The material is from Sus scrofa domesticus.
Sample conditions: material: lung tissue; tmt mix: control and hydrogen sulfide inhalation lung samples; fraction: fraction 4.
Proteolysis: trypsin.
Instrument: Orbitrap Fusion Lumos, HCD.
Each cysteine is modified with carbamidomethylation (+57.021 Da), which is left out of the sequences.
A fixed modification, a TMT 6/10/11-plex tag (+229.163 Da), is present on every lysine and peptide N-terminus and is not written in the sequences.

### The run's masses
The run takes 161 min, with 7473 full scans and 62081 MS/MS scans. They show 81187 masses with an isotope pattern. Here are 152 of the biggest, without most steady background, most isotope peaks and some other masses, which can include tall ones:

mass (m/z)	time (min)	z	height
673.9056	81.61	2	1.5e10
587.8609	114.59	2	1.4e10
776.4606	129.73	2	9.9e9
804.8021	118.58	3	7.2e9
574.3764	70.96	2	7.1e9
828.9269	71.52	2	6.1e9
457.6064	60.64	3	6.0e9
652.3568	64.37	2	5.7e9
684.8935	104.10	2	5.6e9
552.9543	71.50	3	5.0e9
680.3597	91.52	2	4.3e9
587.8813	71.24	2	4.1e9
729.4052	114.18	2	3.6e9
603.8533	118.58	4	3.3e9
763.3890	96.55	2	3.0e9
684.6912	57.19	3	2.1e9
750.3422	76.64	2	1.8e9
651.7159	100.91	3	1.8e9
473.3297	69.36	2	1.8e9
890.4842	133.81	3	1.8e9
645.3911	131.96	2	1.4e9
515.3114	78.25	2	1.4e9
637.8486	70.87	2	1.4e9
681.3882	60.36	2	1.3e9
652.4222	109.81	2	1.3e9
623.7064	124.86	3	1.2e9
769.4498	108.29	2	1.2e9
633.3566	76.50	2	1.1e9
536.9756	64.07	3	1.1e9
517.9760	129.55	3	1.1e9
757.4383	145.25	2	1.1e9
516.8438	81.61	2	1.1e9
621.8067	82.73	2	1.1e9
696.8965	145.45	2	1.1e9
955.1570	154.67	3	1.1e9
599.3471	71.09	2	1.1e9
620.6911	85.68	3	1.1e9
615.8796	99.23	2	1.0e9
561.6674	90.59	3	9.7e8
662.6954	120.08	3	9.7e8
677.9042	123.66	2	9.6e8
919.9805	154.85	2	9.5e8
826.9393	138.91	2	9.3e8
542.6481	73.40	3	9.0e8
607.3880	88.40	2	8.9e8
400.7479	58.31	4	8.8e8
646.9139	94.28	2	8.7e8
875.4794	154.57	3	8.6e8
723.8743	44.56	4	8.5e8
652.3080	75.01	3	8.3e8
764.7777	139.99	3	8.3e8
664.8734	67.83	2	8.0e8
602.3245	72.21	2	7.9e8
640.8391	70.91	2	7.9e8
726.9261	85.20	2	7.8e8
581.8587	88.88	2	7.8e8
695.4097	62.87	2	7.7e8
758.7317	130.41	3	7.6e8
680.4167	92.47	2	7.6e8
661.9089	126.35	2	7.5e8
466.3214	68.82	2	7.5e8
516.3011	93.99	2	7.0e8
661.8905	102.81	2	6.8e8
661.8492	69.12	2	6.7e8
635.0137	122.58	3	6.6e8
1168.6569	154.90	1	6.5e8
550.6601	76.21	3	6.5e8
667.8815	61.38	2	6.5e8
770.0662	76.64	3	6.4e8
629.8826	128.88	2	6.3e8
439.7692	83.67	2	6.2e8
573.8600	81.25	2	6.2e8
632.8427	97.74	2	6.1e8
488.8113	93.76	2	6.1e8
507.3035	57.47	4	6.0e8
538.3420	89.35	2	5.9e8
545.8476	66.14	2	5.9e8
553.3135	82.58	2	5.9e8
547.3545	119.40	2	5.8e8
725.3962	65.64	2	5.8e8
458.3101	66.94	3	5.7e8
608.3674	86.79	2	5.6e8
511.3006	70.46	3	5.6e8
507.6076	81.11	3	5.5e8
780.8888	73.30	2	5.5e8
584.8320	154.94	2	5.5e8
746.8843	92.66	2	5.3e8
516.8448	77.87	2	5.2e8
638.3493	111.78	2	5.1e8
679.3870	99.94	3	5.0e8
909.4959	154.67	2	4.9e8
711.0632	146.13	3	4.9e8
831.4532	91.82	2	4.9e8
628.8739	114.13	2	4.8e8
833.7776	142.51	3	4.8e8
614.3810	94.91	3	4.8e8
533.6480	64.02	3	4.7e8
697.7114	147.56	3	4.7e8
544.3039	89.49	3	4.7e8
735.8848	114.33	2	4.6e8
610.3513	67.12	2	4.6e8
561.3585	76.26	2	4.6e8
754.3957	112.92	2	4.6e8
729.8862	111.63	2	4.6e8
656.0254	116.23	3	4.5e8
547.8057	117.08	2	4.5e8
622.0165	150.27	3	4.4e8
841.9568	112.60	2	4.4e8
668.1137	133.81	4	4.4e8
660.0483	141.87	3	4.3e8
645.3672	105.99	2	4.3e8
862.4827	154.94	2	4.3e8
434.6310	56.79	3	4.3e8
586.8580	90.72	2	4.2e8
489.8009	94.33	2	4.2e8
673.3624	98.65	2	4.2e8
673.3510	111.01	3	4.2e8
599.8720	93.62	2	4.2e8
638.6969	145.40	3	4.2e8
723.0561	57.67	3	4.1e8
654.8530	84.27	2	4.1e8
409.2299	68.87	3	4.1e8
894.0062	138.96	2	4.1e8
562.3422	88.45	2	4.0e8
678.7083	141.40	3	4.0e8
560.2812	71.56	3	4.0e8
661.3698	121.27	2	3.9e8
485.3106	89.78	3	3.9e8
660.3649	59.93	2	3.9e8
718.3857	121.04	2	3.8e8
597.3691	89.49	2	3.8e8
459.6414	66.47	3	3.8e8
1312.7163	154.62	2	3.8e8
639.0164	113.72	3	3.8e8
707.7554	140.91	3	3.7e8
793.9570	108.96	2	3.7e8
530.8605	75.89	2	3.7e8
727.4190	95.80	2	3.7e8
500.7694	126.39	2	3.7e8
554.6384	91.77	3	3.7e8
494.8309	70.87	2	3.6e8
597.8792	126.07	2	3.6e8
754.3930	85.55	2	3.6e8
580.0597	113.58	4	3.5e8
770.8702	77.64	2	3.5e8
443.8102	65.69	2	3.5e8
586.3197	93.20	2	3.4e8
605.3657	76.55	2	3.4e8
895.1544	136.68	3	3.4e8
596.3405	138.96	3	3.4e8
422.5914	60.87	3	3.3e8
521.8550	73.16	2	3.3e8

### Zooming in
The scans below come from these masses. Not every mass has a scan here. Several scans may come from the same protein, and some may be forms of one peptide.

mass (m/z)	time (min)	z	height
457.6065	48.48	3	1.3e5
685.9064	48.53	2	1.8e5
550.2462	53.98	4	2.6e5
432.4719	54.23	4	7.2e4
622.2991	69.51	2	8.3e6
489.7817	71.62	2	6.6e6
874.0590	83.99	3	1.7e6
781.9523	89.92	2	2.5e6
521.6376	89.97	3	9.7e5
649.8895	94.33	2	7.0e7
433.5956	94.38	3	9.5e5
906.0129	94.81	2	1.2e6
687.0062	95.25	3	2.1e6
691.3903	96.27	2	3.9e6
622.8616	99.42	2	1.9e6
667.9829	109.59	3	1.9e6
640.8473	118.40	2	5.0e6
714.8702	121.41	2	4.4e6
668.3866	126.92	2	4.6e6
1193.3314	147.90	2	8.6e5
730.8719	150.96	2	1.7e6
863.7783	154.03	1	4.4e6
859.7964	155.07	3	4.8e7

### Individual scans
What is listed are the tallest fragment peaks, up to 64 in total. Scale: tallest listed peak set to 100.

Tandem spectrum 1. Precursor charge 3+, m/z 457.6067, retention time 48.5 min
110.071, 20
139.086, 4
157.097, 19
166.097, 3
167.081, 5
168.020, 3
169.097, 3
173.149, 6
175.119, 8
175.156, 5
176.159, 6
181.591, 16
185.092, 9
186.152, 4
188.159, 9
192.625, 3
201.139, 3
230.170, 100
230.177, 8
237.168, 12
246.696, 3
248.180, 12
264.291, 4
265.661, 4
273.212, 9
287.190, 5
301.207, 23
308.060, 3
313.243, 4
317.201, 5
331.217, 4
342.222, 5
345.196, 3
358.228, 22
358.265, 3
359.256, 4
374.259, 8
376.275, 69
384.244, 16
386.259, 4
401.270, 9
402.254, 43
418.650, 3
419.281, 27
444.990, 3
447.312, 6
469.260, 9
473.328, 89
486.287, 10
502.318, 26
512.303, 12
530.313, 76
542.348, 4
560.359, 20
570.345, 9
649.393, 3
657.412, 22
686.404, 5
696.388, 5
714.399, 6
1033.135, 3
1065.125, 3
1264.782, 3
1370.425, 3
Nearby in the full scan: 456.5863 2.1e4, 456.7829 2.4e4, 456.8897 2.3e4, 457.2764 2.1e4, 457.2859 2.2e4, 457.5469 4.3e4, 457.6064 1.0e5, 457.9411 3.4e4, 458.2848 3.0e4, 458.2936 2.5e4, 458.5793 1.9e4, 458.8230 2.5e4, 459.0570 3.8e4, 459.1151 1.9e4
Peak labels:
internal PS-28	157.097
internal PS-18	167.081
internal PS	185.092
tag ion	230.170
y2^2	237.168
a1	273.212
b1	301.207
y1-18	358.265
a2	374.259
y1	376.275
b2-18	384.244
b2	402.254
y2	473.328
a3	502.318
b3-18	512.303
b3	530.313
y3-18	542.348
y3	560.359
y4	657.412
a5	686.404
b5-18	696.388
b5	714.399
Candidate peptides:
- ATQPSPSPK, probability 0.99
Source protein: ATP synthase subunit beta (ATP5F1B, K7GLT8)

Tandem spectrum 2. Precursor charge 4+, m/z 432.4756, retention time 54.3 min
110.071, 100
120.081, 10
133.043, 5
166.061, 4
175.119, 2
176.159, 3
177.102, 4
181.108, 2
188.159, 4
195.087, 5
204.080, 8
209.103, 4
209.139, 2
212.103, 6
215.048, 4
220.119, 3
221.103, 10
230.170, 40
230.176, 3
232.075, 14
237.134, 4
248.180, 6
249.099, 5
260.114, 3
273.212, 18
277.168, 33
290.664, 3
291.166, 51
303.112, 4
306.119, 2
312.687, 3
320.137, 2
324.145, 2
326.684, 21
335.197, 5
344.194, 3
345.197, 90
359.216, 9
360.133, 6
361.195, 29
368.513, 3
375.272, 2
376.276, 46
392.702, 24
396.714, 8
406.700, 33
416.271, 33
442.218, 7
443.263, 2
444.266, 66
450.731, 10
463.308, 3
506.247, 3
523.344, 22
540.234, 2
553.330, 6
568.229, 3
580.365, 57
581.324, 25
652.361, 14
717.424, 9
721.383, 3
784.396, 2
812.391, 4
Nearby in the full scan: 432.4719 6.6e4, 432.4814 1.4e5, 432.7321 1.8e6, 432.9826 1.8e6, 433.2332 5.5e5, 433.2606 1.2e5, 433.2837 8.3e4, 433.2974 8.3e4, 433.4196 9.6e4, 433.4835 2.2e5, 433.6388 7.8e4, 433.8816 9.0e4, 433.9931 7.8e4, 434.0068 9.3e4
Peak labels: no assignments
Candidate peptides: unidentified
Seems to contain ions of: DVHACAQHGFK, charge 4, m/z 432.73; its peaks: y1 376.276, b2 444.266, y2 523.344, y3 580.365, b3 581.324, b4 652.361, y4 717.424, b5 812.391

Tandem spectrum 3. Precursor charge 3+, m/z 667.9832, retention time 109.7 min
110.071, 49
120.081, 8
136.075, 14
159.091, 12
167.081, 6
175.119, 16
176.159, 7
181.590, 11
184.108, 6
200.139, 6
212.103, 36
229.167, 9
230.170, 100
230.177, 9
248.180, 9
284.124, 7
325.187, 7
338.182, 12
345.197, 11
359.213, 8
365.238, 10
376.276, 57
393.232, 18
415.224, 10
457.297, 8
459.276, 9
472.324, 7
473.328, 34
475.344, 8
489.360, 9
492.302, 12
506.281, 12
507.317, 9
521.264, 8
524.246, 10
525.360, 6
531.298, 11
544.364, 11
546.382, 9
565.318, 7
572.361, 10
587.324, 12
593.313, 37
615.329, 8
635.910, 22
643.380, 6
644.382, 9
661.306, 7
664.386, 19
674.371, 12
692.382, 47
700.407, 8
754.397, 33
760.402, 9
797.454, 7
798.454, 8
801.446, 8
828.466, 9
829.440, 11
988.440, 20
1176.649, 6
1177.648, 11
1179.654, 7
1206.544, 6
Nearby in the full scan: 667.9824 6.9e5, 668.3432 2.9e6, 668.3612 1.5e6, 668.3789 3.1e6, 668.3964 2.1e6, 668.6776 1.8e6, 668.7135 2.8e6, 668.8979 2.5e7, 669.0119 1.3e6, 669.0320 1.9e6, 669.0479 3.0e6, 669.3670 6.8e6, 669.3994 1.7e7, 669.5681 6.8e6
Peak labels:
Imm-H	110.071
Imm-F	120.081
Imm-Y	136.075
y1	175.119
tag ion	230.170
y2	338.182
a1	365.238
b1	393.232
b2	492.302
y4	524.246
y5	661.306
b4	754.397
Candidate peptides:
- YVFDIGCEQHGEYR, probability 0.99
Source protein: Radial spoke head 1 homolog (A0A480ZZF7)

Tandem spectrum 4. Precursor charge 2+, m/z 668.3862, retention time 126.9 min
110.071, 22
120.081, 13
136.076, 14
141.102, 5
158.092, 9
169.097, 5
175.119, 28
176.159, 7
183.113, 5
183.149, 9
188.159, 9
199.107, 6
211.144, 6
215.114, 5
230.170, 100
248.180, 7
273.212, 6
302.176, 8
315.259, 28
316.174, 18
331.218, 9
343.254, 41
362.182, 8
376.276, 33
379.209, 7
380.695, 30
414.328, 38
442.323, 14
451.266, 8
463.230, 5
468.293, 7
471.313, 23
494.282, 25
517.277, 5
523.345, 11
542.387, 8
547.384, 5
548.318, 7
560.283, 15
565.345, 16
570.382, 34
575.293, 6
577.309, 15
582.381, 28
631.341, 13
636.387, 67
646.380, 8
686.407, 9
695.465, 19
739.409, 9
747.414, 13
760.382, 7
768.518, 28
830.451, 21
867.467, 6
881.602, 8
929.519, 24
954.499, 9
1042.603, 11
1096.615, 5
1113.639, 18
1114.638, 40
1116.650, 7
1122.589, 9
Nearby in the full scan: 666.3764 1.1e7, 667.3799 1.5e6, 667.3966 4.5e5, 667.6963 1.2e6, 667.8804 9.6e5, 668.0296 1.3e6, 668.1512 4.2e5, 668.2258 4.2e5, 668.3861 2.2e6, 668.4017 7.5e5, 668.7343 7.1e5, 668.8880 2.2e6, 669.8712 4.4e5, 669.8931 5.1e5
Peak labels:
Imm-F	120.081
y1-17	158.092
y1	175.119
y2-17	215.114
tag ion	230.170
a1	315.259
b1	343.254
y3-17	362.182
y3	379.209
a2	414.328
b2	442.323
y4-17	463.230
y5-17	560.283
y5	577.309
b4-64	582.381
precursor-64^2	636.387
b4	646.380
b5-64	695.465
y7	747.414
y8-64	830.451
y9-64	929.519
Candidate peptides:
- LVM[Oxidation]GIPTFGR, probability 0.99
Source protein: Chitinase-3-like protein 1 (CHI3L1, Q29411)
Likely co-fragmented peptide: IQVVVLPASGASSPPPVR, charge 3, m/z 668.40; its peaks: y4 468.293, b2 471.313, y5 565.345, b3 570.382, y7 739.409, b5 768.518, y9 867.467, b6 881.602, y10 954.499, y12 1122.589

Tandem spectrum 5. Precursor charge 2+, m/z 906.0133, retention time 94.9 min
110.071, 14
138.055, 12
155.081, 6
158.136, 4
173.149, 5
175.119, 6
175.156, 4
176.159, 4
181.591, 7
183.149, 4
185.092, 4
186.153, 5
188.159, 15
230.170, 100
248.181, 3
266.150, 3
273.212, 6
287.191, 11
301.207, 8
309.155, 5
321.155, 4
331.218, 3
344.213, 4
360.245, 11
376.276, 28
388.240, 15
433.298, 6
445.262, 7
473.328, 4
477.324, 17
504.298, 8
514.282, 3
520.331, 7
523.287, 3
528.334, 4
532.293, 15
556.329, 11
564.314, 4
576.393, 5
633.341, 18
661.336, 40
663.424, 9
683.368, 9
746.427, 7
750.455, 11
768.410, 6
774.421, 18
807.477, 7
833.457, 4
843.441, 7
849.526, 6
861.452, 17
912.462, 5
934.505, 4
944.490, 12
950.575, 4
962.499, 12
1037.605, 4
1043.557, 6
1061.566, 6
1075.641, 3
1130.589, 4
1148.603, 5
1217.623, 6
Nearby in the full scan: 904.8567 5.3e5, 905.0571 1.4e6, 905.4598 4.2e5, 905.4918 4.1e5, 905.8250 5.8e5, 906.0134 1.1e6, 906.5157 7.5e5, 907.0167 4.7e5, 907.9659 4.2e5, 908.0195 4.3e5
Peak labels:
tag ion	230.170
b1	287.191
a2	360.245
y1	376.276
b2	388.240
b3	445.262
y2	477.324
a4	504.298
b4-18	514.282
b4	532.293
y3	576.393
a5	633.341
b5	661.336
y4	663.424
a6	746.427
y5	750.455
b6	774.421
a7	833.457
b7-18	843.441
y6	849.526
b7	861.452
a8	934.505
b8-18	944.490
y7	950.575
b8	962.499
y8	1037.605
b9-18	1043.557
b9	1061.566
b10-18	1130.589
b10	1148.603
b11-18	1217.623
Candidate peptides:
- GTGSELSTVSSVTK, probability 0.99
Source protein: Nucleolar protein 1 (A0A8D0RRA3)

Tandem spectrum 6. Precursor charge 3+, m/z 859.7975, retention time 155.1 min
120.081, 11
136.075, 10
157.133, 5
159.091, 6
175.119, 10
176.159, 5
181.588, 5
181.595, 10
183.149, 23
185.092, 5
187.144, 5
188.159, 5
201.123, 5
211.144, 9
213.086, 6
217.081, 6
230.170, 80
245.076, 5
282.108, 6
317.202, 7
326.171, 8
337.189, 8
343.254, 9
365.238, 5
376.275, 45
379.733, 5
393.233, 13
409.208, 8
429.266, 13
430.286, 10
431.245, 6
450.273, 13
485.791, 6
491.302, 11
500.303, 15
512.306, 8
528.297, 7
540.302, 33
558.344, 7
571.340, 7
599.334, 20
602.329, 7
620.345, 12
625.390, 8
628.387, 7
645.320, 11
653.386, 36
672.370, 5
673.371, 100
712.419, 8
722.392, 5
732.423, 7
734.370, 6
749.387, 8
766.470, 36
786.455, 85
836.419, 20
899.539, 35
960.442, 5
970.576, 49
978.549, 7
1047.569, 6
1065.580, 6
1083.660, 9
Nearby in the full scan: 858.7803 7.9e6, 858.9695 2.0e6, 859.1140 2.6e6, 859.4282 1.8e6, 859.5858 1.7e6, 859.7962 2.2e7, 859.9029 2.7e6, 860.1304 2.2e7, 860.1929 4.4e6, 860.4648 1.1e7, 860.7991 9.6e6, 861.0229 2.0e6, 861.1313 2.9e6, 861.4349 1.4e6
Peak labels:
internal LS	201.123
internal SE	217.081
tag ion	230.170
internal DE	245.076
b1	317.202
y1	376.275
b2	430.286
y2	491.302
b3	558.344
y3-18	602.329
y3	620.345
b4	673.371
y4	749.387
b5	786.455
y5	836.419
b6	899.539
b7	970.576
b8	1083.660
Candidate peptides:
- SLQDIIAILGMDELSEEDK, probability 0.99
Source protein: ATP synthase subunit beta (ATP5F1B, K7GLT8)

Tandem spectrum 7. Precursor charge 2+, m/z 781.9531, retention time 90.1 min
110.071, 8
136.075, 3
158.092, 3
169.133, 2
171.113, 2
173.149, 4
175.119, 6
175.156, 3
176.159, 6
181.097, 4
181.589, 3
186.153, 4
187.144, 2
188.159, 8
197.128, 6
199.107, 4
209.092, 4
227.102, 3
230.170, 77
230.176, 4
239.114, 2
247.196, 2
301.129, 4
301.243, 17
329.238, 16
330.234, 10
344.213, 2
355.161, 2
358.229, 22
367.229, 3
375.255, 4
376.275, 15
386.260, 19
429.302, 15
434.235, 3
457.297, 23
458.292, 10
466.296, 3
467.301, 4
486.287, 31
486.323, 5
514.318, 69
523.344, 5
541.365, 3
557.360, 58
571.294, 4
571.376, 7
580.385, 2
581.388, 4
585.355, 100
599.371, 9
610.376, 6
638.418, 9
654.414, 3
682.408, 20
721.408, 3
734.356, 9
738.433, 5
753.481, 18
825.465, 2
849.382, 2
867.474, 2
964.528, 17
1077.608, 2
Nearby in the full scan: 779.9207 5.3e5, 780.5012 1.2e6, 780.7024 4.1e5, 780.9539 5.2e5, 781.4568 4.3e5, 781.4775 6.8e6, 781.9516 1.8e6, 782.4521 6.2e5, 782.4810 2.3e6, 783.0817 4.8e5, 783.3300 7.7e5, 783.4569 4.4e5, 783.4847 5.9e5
Peak labels:
tag ion	230.170
a1	330.234
internal PEQ	355.161
b1	358.229
y1	376.275
a2	458.292
b2	486.287
y2	523.344
a3	571.376
b3	599.371
y3	610.376
y4-17	721.408
y4	738.433
b5	825.465
y5	867.474
y6	964.528
y7	1077.608
Candidate peptides:
- QQLPEQSFK, probability 0.99
Source protein: Nucleolar protein 1 (A0A8D0RRA3)

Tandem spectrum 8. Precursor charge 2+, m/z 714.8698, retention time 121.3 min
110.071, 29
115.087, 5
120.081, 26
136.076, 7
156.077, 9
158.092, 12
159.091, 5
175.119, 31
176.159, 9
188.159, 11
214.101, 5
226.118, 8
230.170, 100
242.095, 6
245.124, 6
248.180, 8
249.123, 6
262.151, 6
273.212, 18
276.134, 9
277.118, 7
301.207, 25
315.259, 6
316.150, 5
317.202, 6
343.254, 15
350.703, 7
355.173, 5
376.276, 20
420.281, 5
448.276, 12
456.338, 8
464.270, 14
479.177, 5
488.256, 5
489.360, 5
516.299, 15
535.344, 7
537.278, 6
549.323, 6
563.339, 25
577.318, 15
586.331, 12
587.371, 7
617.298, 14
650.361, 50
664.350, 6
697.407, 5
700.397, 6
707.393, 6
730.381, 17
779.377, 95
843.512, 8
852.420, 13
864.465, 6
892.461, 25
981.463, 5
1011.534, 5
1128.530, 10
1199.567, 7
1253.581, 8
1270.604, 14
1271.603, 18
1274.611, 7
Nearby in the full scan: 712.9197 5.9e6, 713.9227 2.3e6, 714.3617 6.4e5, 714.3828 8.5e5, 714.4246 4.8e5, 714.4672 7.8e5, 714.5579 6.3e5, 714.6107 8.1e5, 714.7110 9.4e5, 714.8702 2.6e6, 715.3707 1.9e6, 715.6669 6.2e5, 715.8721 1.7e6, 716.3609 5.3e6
Peak labels:
Imm-F	120.081
y1-17	158.092
y1	175.119
tag ion	230.170
y2-17	245.124
internal FE-28	249.123
y2	262.151
a1	273.212
internal FQ	276.134
internal FE	277.118
b1	301.207
internal SDL	316.150
a2	420.281
b2	448.276
internal FESD	479.177
y4	537.278
a3	549.323
b3	577.318
y5	650.361
b4	664.350
b5	779.377
y7	852.420
a6	864.465
b6	892.461
y8	981.463
y9	1128.530
Candidate peptides:
- AFESDLFQSR, probability 0.99
Source protein: TRAF-type zinc finger domain-containing protein 1 (A0A480LZ70)

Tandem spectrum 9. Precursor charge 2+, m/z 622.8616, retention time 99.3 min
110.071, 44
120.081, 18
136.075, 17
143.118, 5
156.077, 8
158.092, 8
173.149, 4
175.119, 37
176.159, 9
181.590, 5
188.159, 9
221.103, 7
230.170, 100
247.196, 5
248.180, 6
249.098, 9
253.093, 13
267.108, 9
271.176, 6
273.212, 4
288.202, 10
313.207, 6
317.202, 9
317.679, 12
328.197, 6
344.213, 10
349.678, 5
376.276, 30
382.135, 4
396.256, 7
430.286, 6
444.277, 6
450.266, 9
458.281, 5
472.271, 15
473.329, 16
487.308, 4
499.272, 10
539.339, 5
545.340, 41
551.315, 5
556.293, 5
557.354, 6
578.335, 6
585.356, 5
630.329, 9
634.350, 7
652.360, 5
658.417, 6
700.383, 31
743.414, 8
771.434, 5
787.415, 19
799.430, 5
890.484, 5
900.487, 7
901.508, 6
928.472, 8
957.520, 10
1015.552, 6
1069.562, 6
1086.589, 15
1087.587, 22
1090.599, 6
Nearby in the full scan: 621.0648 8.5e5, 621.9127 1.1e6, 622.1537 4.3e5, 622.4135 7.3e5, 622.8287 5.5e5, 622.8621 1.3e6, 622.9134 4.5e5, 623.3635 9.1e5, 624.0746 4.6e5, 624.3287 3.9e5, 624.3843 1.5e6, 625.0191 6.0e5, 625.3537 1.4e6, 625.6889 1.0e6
Peak labels:
y1-17	158.092
y1	175.119
tag ion	230.170
y2-17	271.176
y2	288.202
y3-17	328.197
b1	344.213
a2	444.277
b2	472.271
y5	545.340
b3	585.356
b4	700.383
b5	787.415
y8	901.508
b7	957.520
Candidate peptides:
- NQLDSLGLR, probability 0.99
Source protein: TRAF-type zinc finger domain-containing protein 1 (A0A480LZ70)

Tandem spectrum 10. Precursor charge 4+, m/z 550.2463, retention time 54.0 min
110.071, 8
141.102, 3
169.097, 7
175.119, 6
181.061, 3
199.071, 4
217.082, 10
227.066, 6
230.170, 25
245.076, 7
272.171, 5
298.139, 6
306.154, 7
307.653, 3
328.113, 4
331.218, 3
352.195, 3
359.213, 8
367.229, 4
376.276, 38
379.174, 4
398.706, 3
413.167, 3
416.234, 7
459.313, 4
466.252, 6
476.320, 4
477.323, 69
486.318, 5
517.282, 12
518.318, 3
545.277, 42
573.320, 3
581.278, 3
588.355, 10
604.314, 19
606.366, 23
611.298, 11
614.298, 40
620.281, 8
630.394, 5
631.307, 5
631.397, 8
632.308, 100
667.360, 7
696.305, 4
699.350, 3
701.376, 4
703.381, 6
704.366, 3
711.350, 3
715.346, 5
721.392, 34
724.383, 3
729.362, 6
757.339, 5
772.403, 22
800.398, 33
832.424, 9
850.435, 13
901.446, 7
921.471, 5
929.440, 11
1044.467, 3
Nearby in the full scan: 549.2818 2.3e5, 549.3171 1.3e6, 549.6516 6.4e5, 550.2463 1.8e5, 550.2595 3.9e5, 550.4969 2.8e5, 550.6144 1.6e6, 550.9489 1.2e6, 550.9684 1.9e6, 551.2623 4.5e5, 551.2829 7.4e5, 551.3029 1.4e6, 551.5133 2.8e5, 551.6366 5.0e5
Peak labels:
Imm-H	110.071
y1	175.119
tag ion	230.170
y2	272.171
b3^2	306.154
b1	367.229
y4	466.252
y5	581.278
b3	611.298
y6	696.305
b4	724.383
Candidate peptides:
- HEDLQTDESSMDDGHPR, probability 0.90
Source protein: N/A (RANBP, A0A0B8RZ80)

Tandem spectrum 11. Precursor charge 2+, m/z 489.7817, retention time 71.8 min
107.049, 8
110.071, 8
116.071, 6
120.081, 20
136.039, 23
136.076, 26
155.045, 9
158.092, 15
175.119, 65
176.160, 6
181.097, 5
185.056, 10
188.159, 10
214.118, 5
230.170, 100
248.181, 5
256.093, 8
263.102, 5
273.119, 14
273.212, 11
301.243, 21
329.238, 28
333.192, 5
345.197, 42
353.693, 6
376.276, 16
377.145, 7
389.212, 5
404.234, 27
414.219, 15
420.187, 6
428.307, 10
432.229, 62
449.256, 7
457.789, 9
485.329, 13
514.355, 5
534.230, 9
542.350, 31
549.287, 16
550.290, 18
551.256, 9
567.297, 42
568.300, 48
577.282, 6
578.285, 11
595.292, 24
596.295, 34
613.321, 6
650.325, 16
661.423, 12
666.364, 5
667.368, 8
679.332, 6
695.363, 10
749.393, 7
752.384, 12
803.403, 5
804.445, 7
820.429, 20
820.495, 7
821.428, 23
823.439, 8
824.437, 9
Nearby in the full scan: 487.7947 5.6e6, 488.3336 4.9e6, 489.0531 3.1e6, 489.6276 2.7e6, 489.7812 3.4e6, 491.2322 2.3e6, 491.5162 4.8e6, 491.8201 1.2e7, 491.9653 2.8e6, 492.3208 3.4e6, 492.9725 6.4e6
Peak labels:
Imm-F	120.081
y1-17	158.092
y1	175.119
internal VGG	214.118
tag ion	230.170
y2-17	273.119
a1	301.243
b1	329.238
internal GGFD	377.145
y3-17	420.187
b2	428.307
b3	485.329
a4	514.355
y5-17	534.230
b4	542.350
y5	551.256
y6	650.325
b6	804.445
Candidate peptides:
- VVGGFDR, probability 0.98
Source protein: Nucleolar protein 1 (A0A8D0RRA3)

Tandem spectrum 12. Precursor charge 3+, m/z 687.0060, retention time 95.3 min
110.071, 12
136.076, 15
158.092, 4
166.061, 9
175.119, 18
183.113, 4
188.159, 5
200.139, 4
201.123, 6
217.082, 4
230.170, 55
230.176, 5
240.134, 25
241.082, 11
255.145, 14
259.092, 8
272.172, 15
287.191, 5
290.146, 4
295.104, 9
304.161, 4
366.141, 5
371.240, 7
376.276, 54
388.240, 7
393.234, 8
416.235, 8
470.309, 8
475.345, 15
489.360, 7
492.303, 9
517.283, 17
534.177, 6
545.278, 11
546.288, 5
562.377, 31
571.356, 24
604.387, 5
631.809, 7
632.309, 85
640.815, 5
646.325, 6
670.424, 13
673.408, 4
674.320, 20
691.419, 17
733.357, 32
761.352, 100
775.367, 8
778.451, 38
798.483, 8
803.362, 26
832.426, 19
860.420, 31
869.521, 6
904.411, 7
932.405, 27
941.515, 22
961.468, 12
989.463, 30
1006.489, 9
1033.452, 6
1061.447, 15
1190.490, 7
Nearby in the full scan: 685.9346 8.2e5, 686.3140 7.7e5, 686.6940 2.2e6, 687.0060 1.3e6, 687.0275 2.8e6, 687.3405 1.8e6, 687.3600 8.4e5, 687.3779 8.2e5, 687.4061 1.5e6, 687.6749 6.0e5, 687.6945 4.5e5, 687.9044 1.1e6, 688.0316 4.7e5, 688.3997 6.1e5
Peak labels:
y1-17	158.092
y1	175.119
tag ion	230.170
y2-17	255.145
y2	272.172
b1	287.191
y3	371.240
a2	388.240
b2	416.235
y4	470.309
a3	517.283
b3	545.278
y5	571.356
a4	646.325
y6	670.424
b4	674.320
a5	775.367
y7	798.483
b5	803.362
y8	869.521
a6	904.411
b6	932.405
a7	1033.452
b7	1061.447
b8	1190.490
Candidate peptides:
- GEEEEEEEAQVTVVPR, probability 0.99
Source protein: Radial spoke head 1 homolog (A0A480ZZF7)

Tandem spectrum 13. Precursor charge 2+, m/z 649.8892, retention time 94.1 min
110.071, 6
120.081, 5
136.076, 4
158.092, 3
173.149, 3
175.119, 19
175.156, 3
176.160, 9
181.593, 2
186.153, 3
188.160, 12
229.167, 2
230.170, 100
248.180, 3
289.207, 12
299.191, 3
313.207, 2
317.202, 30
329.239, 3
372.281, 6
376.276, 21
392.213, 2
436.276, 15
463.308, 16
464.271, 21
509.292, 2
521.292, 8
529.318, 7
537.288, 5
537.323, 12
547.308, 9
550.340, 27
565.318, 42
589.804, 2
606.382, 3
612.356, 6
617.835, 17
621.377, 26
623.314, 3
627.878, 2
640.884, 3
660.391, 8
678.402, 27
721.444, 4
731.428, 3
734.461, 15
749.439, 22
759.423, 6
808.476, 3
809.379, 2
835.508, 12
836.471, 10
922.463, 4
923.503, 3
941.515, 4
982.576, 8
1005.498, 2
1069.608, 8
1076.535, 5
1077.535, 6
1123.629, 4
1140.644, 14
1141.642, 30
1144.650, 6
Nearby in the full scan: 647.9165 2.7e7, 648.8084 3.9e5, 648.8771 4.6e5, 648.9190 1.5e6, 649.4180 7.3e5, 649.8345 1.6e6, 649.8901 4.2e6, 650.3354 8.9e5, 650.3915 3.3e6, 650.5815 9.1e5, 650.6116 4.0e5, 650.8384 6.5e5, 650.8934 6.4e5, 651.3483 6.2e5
Peak labels:
Imm-F	120.081
tag ion	230.170
a1	289.207
b1	317.202
y1	376.276
a2	436.276
y2	463.308
b2	464.271
a3	537.323
b3-18	547.308
y3	550.340
b3	565.318
y4	621.377
precursor-18^2	640.884
b4-18	660.391
b4	678.402
a5	721.444
b5-18	731.428
y5	734.461
b5	749.439
a6	808.476
y6	835.508
b6	836.471
b7	923.503
y7	982.576
Candidate peptides:
- SFTLASSK, probability 0.99
Source protein: Chitinase-3-like protein 1 (CHI3L1, Q29411)

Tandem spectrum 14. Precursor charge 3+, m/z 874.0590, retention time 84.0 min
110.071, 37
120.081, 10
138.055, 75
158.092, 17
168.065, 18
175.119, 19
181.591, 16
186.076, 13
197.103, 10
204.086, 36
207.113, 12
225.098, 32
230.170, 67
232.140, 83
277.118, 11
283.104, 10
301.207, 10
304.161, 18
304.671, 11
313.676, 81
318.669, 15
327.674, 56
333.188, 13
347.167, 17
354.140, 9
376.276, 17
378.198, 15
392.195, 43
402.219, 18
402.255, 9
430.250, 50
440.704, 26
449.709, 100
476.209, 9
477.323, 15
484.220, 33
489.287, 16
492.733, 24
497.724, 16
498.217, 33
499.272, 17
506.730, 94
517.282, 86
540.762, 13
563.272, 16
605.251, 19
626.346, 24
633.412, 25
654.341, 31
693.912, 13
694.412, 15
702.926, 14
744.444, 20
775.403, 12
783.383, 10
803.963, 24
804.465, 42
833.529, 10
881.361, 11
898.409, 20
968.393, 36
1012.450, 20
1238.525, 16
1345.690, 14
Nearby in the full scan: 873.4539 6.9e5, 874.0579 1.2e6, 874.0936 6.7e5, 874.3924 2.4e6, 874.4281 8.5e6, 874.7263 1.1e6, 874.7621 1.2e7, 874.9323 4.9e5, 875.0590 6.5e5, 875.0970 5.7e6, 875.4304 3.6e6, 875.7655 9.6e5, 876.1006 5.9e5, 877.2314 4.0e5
Peak labels:
Imm-H	110.071
Imm-F	120.081
y1-17	158.092
y1	175.119
internal SH-28	197.103
internal SH	225.098
tag ion	230.170
y2	232.140
internal FE	277.118
b1	301.207
b4-18^2	318.669
b4^2	327.674
y3	347.167
internal ESH	354.140
b5^2	392.195
a2	402.255
b2	430.250
b6-18^2	440.704
b6^2	449.709
y4	476.209
a3	489.287
b7-18^2	497.724
b7-17^2	498.217
b3-18	499.272
b7^2	506.730
b3	517.282
b8^2	563.272
y5	605.251
a4	626.346
b4	654.341
b5	783.383
y7	881.361
b6	898.409
y8	968.393
b7	1012.450
y11	1238.525
Candidate peptides:
- AESHEDNLEQGNVSFEEEDGR, probability 0.99
Source protein: Radial spoke head 1 homolog (A0A480ZZF7)

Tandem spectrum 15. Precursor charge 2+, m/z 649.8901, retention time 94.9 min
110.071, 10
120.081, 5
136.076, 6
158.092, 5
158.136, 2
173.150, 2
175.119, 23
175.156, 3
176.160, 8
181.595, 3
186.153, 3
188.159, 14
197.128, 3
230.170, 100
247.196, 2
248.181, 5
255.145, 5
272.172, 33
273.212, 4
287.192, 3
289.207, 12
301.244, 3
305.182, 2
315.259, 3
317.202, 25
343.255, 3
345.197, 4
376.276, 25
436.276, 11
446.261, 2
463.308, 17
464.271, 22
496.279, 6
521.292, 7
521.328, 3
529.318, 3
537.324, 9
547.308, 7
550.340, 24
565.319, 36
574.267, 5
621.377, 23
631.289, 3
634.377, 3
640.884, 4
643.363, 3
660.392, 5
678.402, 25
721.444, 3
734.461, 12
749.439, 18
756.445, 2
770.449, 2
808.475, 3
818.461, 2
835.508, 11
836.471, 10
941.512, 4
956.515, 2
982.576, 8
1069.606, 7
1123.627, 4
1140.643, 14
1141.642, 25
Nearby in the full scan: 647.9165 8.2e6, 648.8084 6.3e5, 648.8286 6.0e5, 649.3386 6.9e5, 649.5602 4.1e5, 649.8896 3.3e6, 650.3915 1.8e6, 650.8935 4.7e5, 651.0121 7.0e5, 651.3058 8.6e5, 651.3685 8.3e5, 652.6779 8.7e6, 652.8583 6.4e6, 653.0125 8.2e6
Same precursor as scan 13. The peaks in common include that scan's b6, y1, y2, y3, y4, y5, y6 and y7.
Peak labels:
Imm-F	120.081
tag ion	230.170
a1	289.207
b1	317.202
y1	376.276
a2	436.276
b2-18	446.261
y2	463.308
b2	464.271
a3	537.324
b3-18	547.308
y3	550.340
b3	565.319
y4	621.377
precursor-18^2	640.884
b4-18	660.392
b4	678.402
a5	721.444
y5	734.461
b5	749.439
a6	808.475
b6-18	818.461
y6	835.508
b6	836.471
y7	982.576
Candidate peptides:
- SFTLASSK, probability 0.99
Source protein: Chitinase-3-like protein 1 (CHI3L1, Q29411)

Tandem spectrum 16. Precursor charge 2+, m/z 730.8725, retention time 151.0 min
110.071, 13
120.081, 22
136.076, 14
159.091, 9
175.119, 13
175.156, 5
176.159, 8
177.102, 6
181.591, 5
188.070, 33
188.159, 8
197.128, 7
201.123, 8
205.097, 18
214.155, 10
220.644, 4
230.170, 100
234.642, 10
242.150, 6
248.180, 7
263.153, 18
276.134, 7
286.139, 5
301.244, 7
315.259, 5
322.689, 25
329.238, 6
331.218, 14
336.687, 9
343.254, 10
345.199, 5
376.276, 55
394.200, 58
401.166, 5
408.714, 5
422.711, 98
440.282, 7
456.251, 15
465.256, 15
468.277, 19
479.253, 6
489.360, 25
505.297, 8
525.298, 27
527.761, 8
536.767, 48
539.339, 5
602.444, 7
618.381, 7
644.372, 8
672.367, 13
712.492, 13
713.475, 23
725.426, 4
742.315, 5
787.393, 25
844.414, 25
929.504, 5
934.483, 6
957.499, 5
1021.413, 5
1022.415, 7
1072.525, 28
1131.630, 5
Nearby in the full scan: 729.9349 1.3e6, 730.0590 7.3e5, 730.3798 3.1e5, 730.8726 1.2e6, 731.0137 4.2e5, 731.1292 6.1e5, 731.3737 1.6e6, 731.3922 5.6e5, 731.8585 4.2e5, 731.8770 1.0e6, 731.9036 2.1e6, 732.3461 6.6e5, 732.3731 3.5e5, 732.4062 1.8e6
Peak labels:
Imm-H	110.071
Imm-F	120.081
Imm-W	159.091
y1	205.097
tag ion	230.170
y2	276.134
internal DGL	286.139
b1	331.218
b5^2	394.200
internal DGLD	401.166
b6^2	422.711
a2	440.282
b2	468.277
b7^2	479.253
b3	525.298
b8-18^2	527.761
b8^2	536.767
a4	644.372
b4	672.367
b5	787.393
b6	844.414
a7	929.504
b7	957.499
b8	1072.525
Candidate peptides:
- THGFDGLDLAW, probability 0.99
Source protein: Chitinase-3-like protein 1 (CHI3L1, Q29411)

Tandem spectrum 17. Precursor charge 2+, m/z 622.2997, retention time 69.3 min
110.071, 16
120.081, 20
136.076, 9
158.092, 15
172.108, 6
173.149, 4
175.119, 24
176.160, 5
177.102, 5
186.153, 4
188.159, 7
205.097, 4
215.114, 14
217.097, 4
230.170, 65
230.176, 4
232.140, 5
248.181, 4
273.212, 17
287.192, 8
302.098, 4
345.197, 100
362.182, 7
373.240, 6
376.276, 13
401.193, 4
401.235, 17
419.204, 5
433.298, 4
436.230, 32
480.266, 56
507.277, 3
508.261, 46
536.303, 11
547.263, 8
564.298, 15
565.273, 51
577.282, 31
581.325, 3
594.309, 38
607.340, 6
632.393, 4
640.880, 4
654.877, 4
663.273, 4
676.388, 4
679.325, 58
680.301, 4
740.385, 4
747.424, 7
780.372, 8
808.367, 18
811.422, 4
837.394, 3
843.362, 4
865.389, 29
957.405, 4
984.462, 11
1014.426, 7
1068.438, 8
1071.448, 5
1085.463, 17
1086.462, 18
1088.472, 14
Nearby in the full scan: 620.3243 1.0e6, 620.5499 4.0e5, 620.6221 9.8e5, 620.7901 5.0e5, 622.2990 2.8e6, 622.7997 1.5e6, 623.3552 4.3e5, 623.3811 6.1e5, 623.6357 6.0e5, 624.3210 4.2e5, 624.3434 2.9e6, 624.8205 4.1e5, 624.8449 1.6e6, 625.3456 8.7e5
Peak labels:
Imm-F	120.081
Imm-Y	136.076
y1-17	158.092
y1	175.119
y2-17	215.114
tag ion	230.170
y2	232.140
b1	287.192
internal DEG	302.098
y3-17	362.182
a2	373.240
b2	401.235
y4-17	419.204
y4	436.230
a3	536.303
b3	564.298
y5	565.273
y6-17	663.273
b4	679.325
y6	680.301
a5	780.372
b5	808.367
a6	837.394
y7	843.362
b6	865.389
y8	957.405
Candidate peptides:
- GNYDEGFGR, probability 0.99
Source protein: LIM domain containing 2 (A0A8D1I614)

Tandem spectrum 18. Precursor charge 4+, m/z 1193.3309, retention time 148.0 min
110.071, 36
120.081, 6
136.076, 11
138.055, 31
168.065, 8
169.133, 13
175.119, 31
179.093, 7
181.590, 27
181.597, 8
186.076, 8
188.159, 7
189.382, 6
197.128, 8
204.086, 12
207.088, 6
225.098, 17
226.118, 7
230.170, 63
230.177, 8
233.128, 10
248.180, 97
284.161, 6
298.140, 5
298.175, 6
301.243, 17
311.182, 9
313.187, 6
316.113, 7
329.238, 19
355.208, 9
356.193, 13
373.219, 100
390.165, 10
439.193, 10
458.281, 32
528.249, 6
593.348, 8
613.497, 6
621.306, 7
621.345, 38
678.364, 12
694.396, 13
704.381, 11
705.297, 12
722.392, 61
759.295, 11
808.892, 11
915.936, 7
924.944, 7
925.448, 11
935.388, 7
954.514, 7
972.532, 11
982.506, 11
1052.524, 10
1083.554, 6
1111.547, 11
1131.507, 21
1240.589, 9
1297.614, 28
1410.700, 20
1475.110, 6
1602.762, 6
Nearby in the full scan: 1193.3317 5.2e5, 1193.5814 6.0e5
Peak labels: no assignments
Candidate peptides: none found

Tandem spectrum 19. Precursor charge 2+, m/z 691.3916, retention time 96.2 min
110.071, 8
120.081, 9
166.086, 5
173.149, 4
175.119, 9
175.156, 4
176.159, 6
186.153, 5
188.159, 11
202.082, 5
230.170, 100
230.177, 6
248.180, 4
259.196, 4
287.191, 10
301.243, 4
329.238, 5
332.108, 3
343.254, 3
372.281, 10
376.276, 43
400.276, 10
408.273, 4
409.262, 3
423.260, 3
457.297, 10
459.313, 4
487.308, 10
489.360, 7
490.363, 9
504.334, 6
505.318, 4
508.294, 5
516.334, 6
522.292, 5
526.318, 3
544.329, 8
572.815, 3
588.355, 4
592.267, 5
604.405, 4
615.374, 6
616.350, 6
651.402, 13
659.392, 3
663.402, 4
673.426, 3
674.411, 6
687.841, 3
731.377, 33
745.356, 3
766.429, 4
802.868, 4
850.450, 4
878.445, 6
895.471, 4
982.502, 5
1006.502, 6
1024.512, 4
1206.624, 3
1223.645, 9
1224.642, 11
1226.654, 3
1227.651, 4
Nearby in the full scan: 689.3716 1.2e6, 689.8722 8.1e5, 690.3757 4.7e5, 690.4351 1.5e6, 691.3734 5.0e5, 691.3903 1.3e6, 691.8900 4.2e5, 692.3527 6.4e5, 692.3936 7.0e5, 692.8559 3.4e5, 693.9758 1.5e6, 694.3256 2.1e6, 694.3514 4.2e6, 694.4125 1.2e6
Peak labels:
Imm-F	120.081
tag ion	230.170
a1	259.196
b1	287.191
internal SED	332.108
a2	372.281
y1	376.276
b2	400.276
a3	459.313
b3	487.308
y2	504.334
a4	588.355
b4	616.350
y3	651.402
b5	731.377
y4	766.429
a6	850.450
b6	878.445
y5	895.471
y6	982.502
b7	1006.502
Candidate peptides:
- GLSEDFQK, probability 0.99
Source protein: Neurochondrin (NCDN, A0A287BK50)

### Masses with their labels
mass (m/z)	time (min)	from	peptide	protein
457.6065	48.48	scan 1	ATQPSPSPK	ATP5F1B
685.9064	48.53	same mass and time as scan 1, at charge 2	ATQPSPSPK	ATP5F1B
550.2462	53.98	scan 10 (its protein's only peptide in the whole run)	HEDLQTDESSMDDGHPR	RANBP (rests on one peptide)
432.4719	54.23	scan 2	unknown	-
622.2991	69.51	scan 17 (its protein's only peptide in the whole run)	GNYDEGFGR	LIM domain containing 2 (A0A8D1I614) (rests on one peptide)
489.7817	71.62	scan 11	VVGGFDR	Nucleolar protein 1 (A0A8D0RRA3)
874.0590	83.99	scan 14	AESHEDNLEQGNVSFEEEDGR	Radial spoke head 1 homolog (A0A480ZZF7)
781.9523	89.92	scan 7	QQLPEQSFK	Nucleolar protein 1 (A0A8D0RRA3)
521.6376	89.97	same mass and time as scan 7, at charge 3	QQLPEQSFK	Nucleolar protein 1 (A0A8D0RRA3)
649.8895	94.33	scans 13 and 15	SFTLASSK	CHI3L1
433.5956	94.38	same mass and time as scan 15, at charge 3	SFTLASSK	CHI3L1
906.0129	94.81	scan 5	GTGSELSTVSSVTK	Nucleolar protein 1 (A0A8D0RRA3)
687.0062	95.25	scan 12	GEEEEEEEAQVTVVPR	Radial spoke head 1 homolog (A0A480ZZF7)
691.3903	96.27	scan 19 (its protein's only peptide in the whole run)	GLSEDFQK	NCDN (rests on one peptide)
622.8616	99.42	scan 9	NQLDSLGLR	TRAF-type zinc finger domain-containing protein 1 (A0A480LZ70)
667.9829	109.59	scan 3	YVFDIGCEQHGEYR	Radial spoke head 1 homolog (A0A480ZZF7)
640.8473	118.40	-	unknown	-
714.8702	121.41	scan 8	AFESDLFQSR	TRAF-type zinc finger domain-containing protein 1 (A0A480LZ70)
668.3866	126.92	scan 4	LVM[Oxidation]GIPTFGR	CHI3L1
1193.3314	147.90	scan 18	unknown	-
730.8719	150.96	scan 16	THGFDGLDLAW	CHI3L1
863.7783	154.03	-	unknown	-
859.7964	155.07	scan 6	SLQDIIAILGMDELSEEDK	ATP5F1B

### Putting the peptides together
- Scans 1 and 6: 2 peptides of ATP synthase subunit beta (ATP5F1B, K7GLT8). These scans cover residues 89-97 and 475-493 of its 570 residues.
- Scans 3, 12 and 14: 3 peptides of Radial spoke head 1 homolog (A0A480ZZF7). These scans cover residues 181-194, 201-216 and 289-309 of its 315 residues.
- Scans 4, 13, 15 and 16: 3 peptides of Chitinase-3-like protein 1 (CHI3L1, Q29411). These scans cover residues 129-139 and 254-271 of its 383 residues.
- Scans 5, 7 and 11: 3 peptides of Nucleolar protein 1 (A0A8D0RRA3). These scans cover residues 453-459, 663-676 and 767-775 of its 822 residues.
- Scans 8 and 9: 2 peptides of TRAF-type zinc finger domain-containing protein 1 (A0A480LZ70). These scans cover residues 187-196 and 347-355 of its 608 residues.